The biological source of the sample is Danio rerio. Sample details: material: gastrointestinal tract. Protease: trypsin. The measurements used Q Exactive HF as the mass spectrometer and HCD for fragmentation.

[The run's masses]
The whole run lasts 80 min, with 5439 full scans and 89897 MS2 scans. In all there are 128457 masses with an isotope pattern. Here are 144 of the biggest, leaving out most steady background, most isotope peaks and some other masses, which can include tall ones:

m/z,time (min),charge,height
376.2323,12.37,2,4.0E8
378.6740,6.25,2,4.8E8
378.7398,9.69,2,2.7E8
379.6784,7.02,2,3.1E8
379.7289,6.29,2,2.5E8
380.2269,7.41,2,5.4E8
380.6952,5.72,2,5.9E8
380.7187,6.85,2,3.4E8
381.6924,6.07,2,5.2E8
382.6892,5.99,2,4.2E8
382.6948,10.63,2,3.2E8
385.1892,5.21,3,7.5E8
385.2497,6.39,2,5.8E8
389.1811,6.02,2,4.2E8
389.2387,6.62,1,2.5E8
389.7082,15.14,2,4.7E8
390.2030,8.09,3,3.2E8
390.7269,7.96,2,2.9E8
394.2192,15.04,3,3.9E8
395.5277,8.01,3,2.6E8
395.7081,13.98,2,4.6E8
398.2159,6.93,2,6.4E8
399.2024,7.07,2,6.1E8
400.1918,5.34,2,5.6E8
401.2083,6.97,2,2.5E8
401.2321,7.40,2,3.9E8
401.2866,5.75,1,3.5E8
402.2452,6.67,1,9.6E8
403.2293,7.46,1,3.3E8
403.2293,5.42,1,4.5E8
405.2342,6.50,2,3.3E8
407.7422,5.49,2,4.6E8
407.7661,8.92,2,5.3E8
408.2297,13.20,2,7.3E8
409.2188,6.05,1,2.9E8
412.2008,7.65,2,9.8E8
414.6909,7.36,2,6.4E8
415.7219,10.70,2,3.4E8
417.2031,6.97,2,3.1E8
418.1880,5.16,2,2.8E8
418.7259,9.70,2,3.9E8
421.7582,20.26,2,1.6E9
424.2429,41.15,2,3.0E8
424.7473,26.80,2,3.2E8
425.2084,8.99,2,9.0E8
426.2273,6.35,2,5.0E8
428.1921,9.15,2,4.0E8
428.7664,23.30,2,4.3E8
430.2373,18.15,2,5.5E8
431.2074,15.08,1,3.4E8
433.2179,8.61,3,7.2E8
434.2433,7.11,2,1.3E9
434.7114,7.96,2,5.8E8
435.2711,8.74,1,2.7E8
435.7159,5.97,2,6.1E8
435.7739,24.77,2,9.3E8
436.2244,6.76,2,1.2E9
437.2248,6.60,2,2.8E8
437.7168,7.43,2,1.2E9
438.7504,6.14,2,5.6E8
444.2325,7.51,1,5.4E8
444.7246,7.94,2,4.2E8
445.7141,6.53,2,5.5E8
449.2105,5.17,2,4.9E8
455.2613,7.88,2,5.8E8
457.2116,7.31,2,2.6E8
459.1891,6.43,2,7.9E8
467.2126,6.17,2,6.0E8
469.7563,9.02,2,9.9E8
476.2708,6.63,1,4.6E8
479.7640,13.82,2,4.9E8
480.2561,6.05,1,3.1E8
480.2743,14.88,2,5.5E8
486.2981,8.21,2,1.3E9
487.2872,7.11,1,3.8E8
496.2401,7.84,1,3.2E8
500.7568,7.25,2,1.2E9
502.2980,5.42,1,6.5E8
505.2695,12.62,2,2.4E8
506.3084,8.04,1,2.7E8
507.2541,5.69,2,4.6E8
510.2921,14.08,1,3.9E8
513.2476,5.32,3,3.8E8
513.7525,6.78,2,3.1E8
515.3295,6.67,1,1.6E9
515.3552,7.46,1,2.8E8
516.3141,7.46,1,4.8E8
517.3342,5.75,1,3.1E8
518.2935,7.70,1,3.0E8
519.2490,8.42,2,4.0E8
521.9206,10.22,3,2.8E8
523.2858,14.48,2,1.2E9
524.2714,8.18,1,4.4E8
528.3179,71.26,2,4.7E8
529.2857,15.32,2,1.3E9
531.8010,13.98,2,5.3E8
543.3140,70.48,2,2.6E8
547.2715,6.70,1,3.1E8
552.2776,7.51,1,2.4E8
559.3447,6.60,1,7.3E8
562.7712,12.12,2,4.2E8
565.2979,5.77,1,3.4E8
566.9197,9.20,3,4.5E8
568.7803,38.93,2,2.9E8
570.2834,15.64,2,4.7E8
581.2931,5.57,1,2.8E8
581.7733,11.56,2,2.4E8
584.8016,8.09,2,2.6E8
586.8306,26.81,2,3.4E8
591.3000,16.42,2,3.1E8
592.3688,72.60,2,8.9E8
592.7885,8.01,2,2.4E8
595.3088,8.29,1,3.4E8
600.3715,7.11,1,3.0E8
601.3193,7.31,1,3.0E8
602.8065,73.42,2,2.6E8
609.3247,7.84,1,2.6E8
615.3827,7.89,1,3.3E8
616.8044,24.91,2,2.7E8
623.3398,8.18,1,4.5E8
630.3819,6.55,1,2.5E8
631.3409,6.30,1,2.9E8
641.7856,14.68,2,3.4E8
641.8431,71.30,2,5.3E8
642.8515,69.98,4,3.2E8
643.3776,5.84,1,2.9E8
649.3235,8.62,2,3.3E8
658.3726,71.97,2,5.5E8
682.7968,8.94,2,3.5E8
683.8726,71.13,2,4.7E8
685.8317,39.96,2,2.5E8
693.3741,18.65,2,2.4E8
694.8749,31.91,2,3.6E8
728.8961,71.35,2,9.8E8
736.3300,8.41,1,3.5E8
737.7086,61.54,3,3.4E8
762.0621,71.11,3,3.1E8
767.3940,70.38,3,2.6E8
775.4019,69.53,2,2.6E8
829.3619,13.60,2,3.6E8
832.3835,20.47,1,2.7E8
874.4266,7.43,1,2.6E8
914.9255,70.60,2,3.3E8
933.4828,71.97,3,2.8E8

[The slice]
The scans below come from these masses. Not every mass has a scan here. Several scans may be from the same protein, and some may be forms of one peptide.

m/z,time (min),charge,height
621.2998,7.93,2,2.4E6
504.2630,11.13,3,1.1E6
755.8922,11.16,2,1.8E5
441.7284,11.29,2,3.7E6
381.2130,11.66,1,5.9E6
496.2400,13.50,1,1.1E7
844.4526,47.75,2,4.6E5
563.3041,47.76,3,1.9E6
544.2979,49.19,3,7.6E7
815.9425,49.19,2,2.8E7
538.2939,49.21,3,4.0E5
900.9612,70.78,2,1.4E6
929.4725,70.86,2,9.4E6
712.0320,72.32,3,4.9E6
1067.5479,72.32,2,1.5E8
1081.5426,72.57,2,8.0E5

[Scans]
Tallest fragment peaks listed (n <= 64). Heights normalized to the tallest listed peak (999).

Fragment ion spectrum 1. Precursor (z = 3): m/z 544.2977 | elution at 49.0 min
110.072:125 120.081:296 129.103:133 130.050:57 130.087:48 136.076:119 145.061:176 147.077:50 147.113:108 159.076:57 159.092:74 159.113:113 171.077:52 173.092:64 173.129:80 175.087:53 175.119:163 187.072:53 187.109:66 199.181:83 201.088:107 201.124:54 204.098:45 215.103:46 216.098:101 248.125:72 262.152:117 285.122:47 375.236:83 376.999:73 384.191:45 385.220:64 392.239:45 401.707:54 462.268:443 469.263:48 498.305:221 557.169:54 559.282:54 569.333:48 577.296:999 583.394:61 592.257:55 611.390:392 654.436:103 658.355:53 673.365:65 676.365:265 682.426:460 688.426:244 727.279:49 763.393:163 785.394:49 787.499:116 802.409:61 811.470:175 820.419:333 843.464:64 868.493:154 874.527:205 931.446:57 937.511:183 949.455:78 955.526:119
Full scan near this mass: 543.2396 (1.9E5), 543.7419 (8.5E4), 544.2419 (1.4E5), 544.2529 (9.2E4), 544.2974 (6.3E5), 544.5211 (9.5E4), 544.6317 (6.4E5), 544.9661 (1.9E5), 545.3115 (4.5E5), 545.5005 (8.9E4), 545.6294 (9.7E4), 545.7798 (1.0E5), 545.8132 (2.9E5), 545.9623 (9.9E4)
Proposed sequence: IRDLLAEGSVDSLSR
Confidence in the match: high
Next best: none in contention
Identified fragments: int GS at 145.061; int EG-CO at 159.076; int SV-CO at 159.113; int AE-CO at 173.092; int SL-CO at 173.129; y1 at 175.119; int EG at 187.072; int SV at 187.109; int AE at 201.088; int SL at 201.124; int VD at 215.103; y2 at 262.152; y3 at 375.236; b3 at 385.220; y8-H2O^2+ at 401.707; y4 at 462.268; b9-H2O^2+ at 469.263; b4 at 498.305; y5-H2O at 559.282; y5 at 577.296; a5 at 583.394; b5 at 611.390; a6 at 654.436; y6-H2O at 658.355; y6 at 676.365; b6 at 682.426; y7 at 763.393; y8-H2O at 802.409; b7 at 811.470; y8 at 820.419; b8 at 868.493; y9-H2O at 931.446; b9-H2O at 937.511; y9 at 949.455; b9 at 955.526

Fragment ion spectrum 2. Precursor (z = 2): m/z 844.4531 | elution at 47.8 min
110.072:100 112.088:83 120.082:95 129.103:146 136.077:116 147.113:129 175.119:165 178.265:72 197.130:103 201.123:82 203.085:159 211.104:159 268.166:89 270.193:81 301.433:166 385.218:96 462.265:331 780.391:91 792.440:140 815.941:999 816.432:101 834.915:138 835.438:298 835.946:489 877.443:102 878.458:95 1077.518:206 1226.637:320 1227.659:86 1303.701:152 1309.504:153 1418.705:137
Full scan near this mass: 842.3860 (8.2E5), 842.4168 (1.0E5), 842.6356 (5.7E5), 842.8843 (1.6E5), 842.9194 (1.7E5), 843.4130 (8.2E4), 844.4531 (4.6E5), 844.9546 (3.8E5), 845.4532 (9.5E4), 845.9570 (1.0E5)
Proposed sequence: IRDLLAEGSVD[+57.0215]SLSR
Confidence in the match: very low
Next best: none in contention
Identified fragments: imm. R-NH3 at 112.088; y1 at 175.119; int SL at 201.123; b2 at 270.193; b3 at 385.218; y4 at 462.265; prec-H2O^2+ at 835.438; prec-NH3^2+ at 835.946; y8 at 877.443; y10 at 1077.518; b11 at 1226.637; y12 at 1303.701; y13 at 1418.705

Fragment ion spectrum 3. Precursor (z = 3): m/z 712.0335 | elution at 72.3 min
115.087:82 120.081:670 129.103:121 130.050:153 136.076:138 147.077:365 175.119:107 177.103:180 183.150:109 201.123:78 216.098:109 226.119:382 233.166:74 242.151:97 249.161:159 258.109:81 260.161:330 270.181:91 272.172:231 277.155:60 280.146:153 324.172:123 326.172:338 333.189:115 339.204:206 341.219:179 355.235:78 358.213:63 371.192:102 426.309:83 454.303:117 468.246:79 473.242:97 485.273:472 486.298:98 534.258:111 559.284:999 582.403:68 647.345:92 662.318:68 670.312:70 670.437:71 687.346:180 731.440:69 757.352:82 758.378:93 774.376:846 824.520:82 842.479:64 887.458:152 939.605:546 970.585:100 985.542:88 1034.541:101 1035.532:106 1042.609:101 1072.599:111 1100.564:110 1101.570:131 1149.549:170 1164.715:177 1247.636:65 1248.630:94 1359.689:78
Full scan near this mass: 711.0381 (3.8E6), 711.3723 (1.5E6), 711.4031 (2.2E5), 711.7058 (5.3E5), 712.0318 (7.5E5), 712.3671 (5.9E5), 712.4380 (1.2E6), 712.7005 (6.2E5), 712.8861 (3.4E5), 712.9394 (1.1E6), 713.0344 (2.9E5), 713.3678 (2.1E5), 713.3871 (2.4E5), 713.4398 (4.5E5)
Proposed sequence: LYGAELQPLDFISQPEASR
Confidence in the match: high
Next best: none in contention
Identified fragments: imm. F at 120.081; imm. Y at 136.076; y1 at 175.119; int IS at 201.123; int SQ at 216.098; int QP at 226.119; int LQ at 242.151; a2 at 249.161; int GAE at 258.109; b2 at 277.155; y5^2+ at 280.146; int PLD at 326.172; y3 at 333.189; int LQP at 339.204; int ELQ at 371.192; int ELQP at 468.246; int PLDF at 473.242; b5 at 534.258; y5 at 559.284; b6 at 647.345; y6-NH3 at 670.312; y6 at 687.346; y7-NH3 at 757.352; b7-NH3 at 758.378; y7 at 774.376; y8 at 887.458; b9 at 985.542; y9 at 1034.541; b10 at 1100.564; b10 isotope at 1101.570; y10 at 1149.549; b11 at 1247.636; b11 isotope at 1248.630; y12 at 1359.689

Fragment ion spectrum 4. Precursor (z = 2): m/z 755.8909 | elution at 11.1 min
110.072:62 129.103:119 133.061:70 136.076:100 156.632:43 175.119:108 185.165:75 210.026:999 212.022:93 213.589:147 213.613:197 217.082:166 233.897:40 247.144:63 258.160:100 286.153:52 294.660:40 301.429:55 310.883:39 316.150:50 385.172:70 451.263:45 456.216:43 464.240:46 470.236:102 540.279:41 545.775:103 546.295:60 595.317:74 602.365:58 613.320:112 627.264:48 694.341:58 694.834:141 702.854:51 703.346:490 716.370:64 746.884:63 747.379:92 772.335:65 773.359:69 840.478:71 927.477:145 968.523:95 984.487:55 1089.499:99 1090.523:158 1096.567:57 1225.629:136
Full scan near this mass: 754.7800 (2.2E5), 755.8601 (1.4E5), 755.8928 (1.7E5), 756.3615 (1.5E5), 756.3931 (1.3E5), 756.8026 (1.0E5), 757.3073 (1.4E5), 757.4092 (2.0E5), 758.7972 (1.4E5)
Proposed sequence: WVEQQTHEK[+57.0215]IR
Confidence in the match: very low
Next best: WVEQQTHE[+57.0215]KIR (very low); WVEQQTH[+57.0215]EKIR (very low)
Identified fragments (best match): imm. H at 110.072; y1 at 175.119; a2 at 258.160; b2 at 286.153; y8-NH3^2+ at 540.279; y4 at 602.365; y9^2+ at 613.320; prec-H2O^2+ at 746.884; prec-NH3^2+ at 747.379; y6 at 840.478; y7 at 968.523; y8 at 1096.567; y9 at 1225.629

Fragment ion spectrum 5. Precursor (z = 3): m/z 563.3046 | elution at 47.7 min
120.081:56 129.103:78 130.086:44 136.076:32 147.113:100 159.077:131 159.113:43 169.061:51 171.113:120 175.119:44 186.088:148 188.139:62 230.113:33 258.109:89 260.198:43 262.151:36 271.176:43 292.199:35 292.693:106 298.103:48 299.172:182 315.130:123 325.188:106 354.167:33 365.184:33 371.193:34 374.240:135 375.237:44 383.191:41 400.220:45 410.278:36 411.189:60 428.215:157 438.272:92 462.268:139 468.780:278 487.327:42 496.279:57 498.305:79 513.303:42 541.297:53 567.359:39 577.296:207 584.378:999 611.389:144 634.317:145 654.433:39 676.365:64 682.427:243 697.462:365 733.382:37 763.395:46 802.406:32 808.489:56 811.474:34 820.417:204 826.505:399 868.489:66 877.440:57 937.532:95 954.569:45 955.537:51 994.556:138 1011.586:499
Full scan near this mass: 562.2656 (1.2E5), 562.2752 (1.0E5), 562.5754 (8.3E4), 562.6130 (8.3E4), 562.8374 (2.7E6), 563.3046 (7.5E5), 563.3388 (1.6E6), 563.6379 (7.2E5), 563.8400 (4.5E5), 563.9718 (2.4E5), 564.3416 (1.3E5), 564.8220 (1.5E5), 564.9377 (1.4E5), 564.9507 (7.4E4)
Proposed sequence: IRDLLAEGSVD[+57.0215]SLSR
Confidence in the match: very low
Next best: IRDLLAE[+57.0215]GSVDSLSR (very low)
Identified fragments (best match): y1 at 175.119; y2 at 262.151; y3 at 375.237; y4 at 462.268; b4 at 498.305; b5 at 611.389; y5 at 634.317; a6 at 654.433; b6 at 682.427; y6 at 733.382; y7-H2O at 802.406; b7 at 811.474; y7 at 820.417; b8 at 868.489; y8 at 877.440

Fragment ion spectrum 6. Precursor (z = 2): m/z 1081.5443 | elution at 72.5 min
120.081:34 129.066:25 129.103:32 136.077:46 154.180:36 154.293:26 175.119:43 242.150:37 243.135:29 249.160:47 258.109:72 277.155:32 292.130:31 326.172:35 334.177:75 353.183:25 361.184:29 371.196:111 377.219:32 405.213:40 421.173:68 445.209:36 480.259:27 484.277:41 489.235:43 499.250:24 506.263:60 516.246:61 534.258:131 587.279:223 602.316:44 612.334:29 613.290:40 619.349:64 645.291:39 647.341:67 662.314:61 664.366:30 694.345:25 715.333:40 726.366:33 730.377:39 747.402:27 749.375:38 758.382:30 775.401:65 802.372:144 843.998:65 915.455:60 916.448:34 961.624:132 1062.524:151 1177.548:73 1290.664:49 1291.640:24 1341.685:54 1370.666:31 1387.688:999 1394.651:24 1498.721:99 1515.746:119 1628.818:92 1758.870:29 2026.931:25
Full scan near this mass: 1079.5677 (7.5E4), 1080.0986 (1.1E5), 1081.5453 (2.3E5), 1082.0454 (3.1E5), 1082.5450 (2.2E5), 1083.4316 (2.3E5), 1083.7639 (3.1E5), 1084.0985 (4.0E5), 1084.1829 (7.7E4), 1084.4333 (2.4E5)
Compared with scan 3, this peptide measures about 28.00 Da heavier. The peaks in common include scan 3's b2, b5, b6 and y1. Shifted by that mass: that scan's y3 to 361.184, y5 to 587.279, y6 to 715.333, y7 to 802.372, y8 to 915.455.
Proposed sequence: LYGAELQPLDFISQPEAS[+27.9949]R
Confidence in the match: fairly high
Next best: none in contention
Identified fragments: imm. F at 120.081; int GA at 129.066; imm. Y at 136.077; y1 at 175.119; int LQ at 242.150; int EL at 243.135; a2 at 249.160; int GAE at 258.109; b2 at 277.155; int YGA at 292.130; int PLD at 326.172; b3 at 334.177; int ELQ-H2O at 353.183; y3 at 361.184; int ELQ at 371.196; a4 at 377.219; b4 at 405.213; int YGAE at 421.173; a5 at 506.263; b5-H2O at 516.246; b5 at 534.258; y5 at 587.279; a6 at 619.349; b6 at 647.341; y12^2+ at 694.345; y6 at 715.333; a7 at 747.402; y13-H2O^2+ at 749.375; y13^2+ at 758.382; b7 at 775.401; y7 at 802.372; y8 at 915.455; y9 at 1062.524; y10 at 1177.548; y12-NH3 at 1370.666; y12 at 1387.688; y13-NH3 at 1498.721; y13 at 1515.746; y14 at 1628.818

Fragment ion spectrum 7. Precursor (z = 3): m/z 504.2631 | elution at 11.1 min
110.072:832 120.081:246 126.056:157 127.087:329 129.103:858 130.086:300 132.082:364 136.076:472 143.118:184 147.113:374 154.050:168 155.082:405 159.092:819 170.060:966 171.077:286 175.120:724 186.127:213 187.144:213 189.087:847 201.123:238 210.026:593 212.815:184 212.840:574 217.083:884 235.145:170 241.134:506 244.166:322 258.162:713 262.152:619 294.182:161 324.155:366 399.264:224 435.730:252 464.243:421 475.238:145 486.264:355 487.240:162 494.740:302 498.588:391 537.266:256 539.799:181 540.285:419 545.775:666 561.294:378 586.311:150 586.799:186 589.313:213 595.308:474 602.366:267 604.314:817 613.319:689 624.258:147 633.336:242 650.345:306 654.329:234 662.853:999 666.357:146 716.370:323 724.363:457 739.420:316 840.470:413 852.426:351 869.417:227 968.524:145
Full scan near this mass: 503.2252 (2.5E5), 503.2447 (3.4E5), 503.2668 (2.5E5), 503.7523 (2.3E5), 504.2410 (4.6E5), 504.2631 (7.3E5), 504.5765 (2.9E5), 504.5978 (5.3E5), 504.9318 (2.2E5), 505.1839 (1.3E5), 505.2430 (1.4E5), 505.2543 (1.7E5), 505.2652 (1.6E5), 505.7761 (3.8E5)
Proposed sequence: WVEQQTHEK[+57.0215]IR
Confidence in the match: very low
Next best: WVEQQTHE[+57.0215]KIR (very low)
Identified fragments (best match): imm. H at 110.072; imm. W at 159.092; y1 at 175.120; a2 at 258.162; prec-NH3^3+ at 498.588; y8-H2O^2+ at 539.799; y8-NH3^2+ at 540.285; y4 at 602.366; y9-H2O^2+ at 604.314; y9^2+ at 613.319; y10-NH3^2+ at 654.329; y10^2+ at 662.853; y5 at 739.420; y6 at 840.470; y7 at 968.524

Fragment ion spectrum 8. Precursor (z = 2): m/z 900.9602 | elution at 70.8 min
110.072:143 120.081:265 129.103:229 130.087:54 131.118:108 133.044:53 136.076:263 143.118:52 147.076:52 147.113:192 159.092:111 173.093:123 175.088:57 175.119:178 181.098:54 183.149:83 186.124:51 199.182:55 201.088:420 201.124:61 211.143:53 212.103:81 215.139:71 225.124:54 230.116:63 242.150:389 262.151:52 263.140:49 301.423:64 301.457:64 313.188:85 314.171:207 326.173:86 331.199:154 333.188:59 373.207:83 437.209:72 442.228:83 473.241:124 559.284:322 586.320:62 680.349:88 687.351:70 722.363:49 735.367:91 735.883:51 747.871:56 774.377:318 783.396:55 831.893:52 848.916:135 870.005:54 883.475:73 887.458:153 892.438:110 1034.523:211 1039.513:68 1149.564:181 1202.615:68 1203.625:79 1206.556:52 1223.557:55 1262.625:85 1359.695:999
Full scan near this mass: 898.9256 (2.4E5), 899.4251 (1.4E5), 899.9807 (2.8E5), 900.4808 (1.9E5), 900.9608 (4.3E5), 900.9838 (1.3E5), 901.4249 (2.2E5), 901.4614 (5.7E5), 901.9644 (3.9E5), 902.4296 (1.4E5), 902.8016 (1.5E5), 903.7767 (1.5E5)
Relative to scan 3, this peptide measures about 333.17 Da lighter. Shared peaks include scan 3's y3, y5, y6, y7, y8, y9, y10 and y12. Moved by the same mass: scan 3's b5 to 201.088 (b2 here), b6 to 314.171 (b3 here).
Proposed sequence: AELQPLDFISQPEASR
Confidence in the match: high
Next best: none in contention
Identified fragments: imm. F at 120.081; a2 at 173.093; y1 at 175.119; int PL-CO at 183.149; b2 at 201.088; int IS at 201.124; int PL at 211.143; int LQ at 242.150; y2 at 262.151; b3 at 314.171; int PLD at 326.173; y3 at 333.188; b4 at 442.228; int PLDF at 473.241; y5 at 559.284; int PLDFI at 586.320; y12^2+ at 680.349; y6 at 687.351; y13-H2O^2+ at 735.367; y7 at 774.377; y8 at 887.458; prec-NH3^2+ at 892.438; y9 at 1034.523; y10 at 1149.564; y11 at 1262.625; y12 at 1359.695

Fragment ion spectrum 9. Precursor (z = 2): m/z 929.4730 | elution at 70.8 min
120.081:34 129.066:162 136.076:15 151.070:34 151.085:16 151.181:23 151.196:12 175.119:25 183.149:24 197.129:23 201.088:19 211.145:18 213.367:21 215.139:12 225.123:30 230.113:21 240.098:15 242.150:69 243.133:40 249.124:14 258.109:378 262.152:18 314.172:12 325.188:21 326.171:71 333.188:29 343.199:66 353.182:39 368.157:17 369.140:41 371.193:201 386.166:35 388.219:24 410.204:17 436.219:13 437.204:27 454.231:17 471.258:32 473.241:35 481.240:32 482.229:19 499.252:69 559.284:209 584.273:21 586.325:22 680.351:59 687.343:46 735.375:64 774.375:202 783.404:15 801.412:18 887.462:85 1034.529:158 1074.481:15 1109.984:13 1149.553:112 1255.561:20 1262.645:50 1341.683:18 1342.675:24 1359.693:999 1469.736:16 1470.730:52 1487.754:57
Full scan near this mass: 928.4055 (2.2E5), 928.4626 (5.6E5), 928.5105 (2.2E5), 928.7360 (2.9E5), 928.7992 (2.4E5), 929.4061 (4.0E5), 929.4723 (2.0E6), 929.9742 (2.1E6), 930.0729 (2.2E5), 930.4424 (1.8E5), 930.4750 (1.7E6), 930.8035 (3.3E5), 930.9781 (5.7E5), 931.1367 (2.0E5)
Relative to scan 8, the neutral mass is about 57.03 Da heavier. Recurring here: scan 8's y6, y7, y8, y9, y10, y11, y12 and y12^2+. Shifted by that mass: that scan's b2 to 258.109 (b3 here), b3 to 371.193 (b4 here), b4 to 499.252 (b5 here).
Proposed sequence: GAELQPLDFISQPEASR
Confidence in the match: high
Next best: none in contention
Identified fragments: imm. F at 120.081; b2 at 129.066; y1 at 175.119; int PL-CO at 183.149; int AE at 201.088; int PL at 211.145; int EL-CO at 215.139; int EL-H2O at 225.123; a3 at 230.113; b3-H2O at 240.098; int LQ at 242.150; int EL at 243.133; b3 at 258.109; y2 at 262.152; int AEL at 314.172; int PLD at 326.171; y3 at 333.188; a4 at 343.199; b4-H2O at 353.182; b4 at 371.193; int QPLD at 454.231; a5 at 471.258; int PLDF at 473.241; b5-H2O at 481.240; b5-NH3 at 482.229; b5 at 499.252; y5 at 559.284; int PLDFI at 586.325; y12^2+ at 680.351; y6 at 687.343; y13-H2O^2+ at 735.375; y7 at 774.375; y8 at 887.462; y9 at 1034.529; y10 at 1149.553; y11 at 1262.645; y12-H2O at 1341.683; y12-NH3 at 1342.675; y12 at 1359.693; y13-H2O at 1469.736; y13-NH3 at 1470.730; y13 at 1487.754

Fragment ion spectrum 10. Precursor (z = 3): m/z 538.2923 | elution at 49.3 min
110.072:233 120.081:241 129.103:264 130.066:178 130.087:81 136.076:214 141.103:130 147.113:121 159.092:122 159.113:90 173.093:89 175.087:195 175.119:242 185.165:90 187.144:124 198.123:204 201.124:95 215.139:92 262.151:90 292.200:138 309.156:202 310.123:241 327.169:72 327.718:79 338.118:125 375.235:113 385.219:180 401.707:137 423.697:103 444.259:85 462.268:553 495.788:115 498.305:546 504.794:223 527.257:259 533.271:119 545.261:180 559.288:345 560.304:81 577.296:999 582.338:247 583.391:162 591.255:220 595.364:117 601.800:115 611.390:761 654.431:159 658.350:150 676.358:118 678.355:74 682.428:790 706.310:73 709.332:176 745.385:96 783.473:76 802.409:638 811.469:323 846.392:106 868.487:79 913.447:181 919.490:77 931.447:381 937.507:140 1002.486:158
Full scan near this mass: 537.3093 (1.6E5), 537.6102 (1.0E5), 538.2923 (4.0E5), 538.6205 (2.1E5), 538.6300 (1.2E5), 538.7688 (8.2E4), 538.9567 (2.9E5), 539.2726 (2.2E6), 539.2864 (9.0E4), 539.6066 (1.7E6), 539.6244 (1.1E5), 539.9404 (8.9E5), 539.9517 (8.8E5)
Relative to scan 1, the neutral mass is about 18.02 Da lighter. Shared peaks include that scan's b7, b8, y1, y2, y3, y4, y5 and y6. Shifted by that mass: that scan's b9 to 937.507, y7 to 745.385, y8 to 802.409, y9 to 931.447.
Proposed sequence: IRDLLAEGS[-18.0106]VDSLSR
Confidence in the match: fairly high
Next best: none in contention
Identified fragments: y1 at 175.119; int SL at 201.124; y2 at 262.151; y3 at 375.235; b3 at 385.219; y8^2+ at 401.707; y4-H2O at 444.259; y4 at 462.268; b4 at 498.305; y5-H2O at 559.288; y5 at 577.296; a5 at 583.391; b5 at 611.390; a6 at 654.431; y6-H2O at 658.350; y6 at 676.358; b6 at 682.428; y7 at 745.385; a7 at 783.473; y8 at 802.409; b7 at 811.469; b8 at 868.487; y9-H2O at 913.447; b9-H2O at 919.490; y9 at 931.447; b9 at 937.507; y10 at 1002.486

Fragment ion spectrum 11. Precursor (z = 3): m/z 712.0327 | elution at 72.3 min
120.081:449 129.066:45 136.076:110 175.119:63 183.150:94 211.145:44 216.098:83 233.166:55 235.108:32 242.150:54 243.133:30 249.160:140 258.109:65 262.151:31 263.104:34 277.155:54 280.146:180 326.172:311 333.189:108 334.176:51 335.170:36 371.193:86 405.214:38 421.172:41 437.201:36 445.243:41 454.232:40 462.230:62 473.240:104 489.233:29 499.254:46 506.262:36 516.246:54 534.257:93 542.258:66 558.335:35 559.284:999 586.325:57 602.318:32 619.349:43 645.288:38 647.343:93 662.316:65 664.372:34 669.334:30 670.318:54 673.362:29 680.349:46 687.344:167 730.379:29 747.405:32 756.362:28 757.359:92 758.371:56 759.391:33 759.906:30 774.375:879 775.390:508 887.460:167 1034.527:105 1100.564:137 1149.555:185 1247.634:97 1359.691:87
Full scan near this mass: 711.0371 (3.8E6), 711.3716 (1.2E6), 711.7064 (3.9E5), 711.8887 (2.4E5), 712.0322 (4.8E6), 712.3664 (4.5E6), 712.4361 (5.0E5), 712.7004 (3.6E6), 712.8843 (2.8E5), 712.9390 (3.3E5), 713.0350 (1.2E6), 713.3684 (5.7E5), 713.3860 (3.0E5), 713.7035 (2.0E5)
The same precursor as scan 3 and at about the same time. The peaks in common include scan 3's y5, y5^2+, y6, y7, y8, y9, y10 and y12.
Proposed sequence: LYGAELQPLDFISQPEASR
Confidence in the match: high
Next best: none in contention
Identified fragments: imm. F at 120.081; int GA at 129.066; imm. Y at 136.076; y1 at 175.119; int PL-CO at 183.150; int PL at 211.145; int SQ at 216.098; int DF-CO at 235.108; int LQ at 242.150; int EL at 243.133; a2 at 249.160; int GAE at 258.109; y2 at 262.151; int DF at 263.104; b2 at 277.155; y5^2+ at 280.146; int PLD at 326.172; y3 at 333.189; b3 at 334.176; y6-H2O^2+ at 335.170; int ELQ at 371.193; b4 at 405.214; int YGAE at 421.172; int QPLD at 454.232; y4 at 462.230; int PLDF at 473.240; a5 at 506.262; b5-H2O at 516.246; b5 at 534.257; y5-NH3 at 542.258; y5 at 559.284; int PLDFI at 586.325; a6 at 619.349; b6 at 647.343; y6-H2O at 669.334; y6-NH3 at 670.318; y12^2+ at 680.349; y6 at 687.344; y7-H2O at 756.362; b7-NH3 at 758.371; y7 at 774.375; y8 at 887.460; y9 at 1034.527; b10 at 1100.564; y10 at 1149.555; b11 at 1247.634; y12 at 1359.691

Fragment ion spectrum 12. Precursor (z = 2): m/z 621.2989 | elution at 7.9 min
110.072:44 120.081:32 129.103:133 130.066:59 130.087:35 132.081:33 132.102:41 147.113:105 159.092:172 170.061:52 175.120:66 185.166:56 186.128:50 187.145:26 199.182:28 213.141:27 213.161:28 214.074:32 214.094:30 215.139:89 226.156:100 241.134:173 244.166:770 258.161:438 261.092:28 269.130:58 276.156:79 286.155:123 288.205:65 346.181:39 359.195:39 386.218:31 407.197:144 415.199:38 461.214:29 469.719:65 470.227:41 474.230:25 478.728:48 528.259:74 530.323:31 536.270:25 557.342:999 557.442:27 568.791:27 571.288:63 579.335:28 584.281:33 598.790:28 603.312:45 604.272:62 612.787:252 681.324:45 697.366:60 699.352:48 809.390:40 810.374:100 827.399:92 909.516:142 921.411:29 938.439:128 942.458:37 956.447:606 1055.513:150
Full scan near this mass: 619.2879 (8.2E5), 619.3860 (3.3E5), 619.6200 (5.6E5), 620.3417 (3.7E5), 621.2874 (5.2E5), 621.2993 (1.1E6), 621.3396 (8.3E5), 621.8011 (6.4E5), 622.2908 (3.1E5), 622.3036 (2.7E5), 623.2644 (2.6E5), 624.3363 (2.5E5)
Proposed sequence: WVEQQTH[+57.0215]EK
Confidence in the match: medium
Next best: none in contention
Identified fragments: imm. H at 110.072; y1-H2O at 129.103; y1-NH3 at 130.087; y1 at 147.113; imm. W at 159.092; a2 at 258.161; y2 at 276.156; b2 at 286.155; b3 at 415.199; y7-H2O^2+ at 469.719; y7^2+ at 478.728; y8^2+ at 528.259; y4 at 571.288; prec-NH3^2+ at 612.787; y5-H2O at 681.324; y5 at 699.352; y6-H2O at 809.390; y6-NH3 at 810.374; y6 at 827.399; y7-H2O at 938.439; y7 at 956.447; y8 at 1055.513

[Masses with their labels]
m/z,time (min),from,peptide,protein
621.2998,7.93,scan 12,WVEQQTH[+57.0215]EK (uncertain),"serpinb1l3, if the peptide is right"
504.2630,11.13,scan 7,WVEQQTHEK[+57.0215]IR (only a guess),"serpinb1l3, if the peptide is right"
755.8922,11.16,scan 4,WVEQQTHEK[+57.0215]IR (only a guess),"serpinb1l3, if the peptide is right"
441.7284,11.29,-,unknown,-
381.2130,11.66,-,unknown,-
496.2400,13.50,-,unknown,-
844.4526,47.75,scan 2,IRDLLAEGSVD[+57.0215]SLSR (only a guess),"serpinb1l3, if the peptide is right"
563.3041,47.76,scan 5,IRDLLAEGSVD[+57.0215]SLSR (only a guess),"serpinb1l3, if the peptide is right"
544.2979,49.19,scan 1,IRDLLAEGSVDSLSR,serpinb1l3
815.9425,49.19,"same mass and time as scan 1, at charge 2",IRDLLAEGSVDSLSR,serpinb1l3
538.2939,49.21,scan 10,IRDLLAEGS[-18.0106]VDSLSR,serpinb1l3
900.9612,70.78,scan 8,AELQPLDFISQPEASR,serpinb1l3
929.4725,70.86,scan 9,GAELQPLDFISQPEASR,serpinb1l3
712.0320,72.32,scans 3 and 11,LYGAELQPLDFISQPEASR,serpinb1l3
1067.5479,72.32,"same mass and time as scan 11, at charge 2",LYGAELQPLDFISQPEASR,serpinb1l3
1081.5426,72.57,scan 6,LYGAELQPLDFISQPEAS[+27.9949]R,serpinb1l3

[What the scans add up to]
- Scans 1, 3, 6, 8, 9, 10 and 11: 4 peptides of Serpin B6 (serpinb1l3, Q7T309). These scans cover residues 112-130 and 145-159 of its 380 residues. Scans 2, 4, 5, 7 and 12 may belong here too.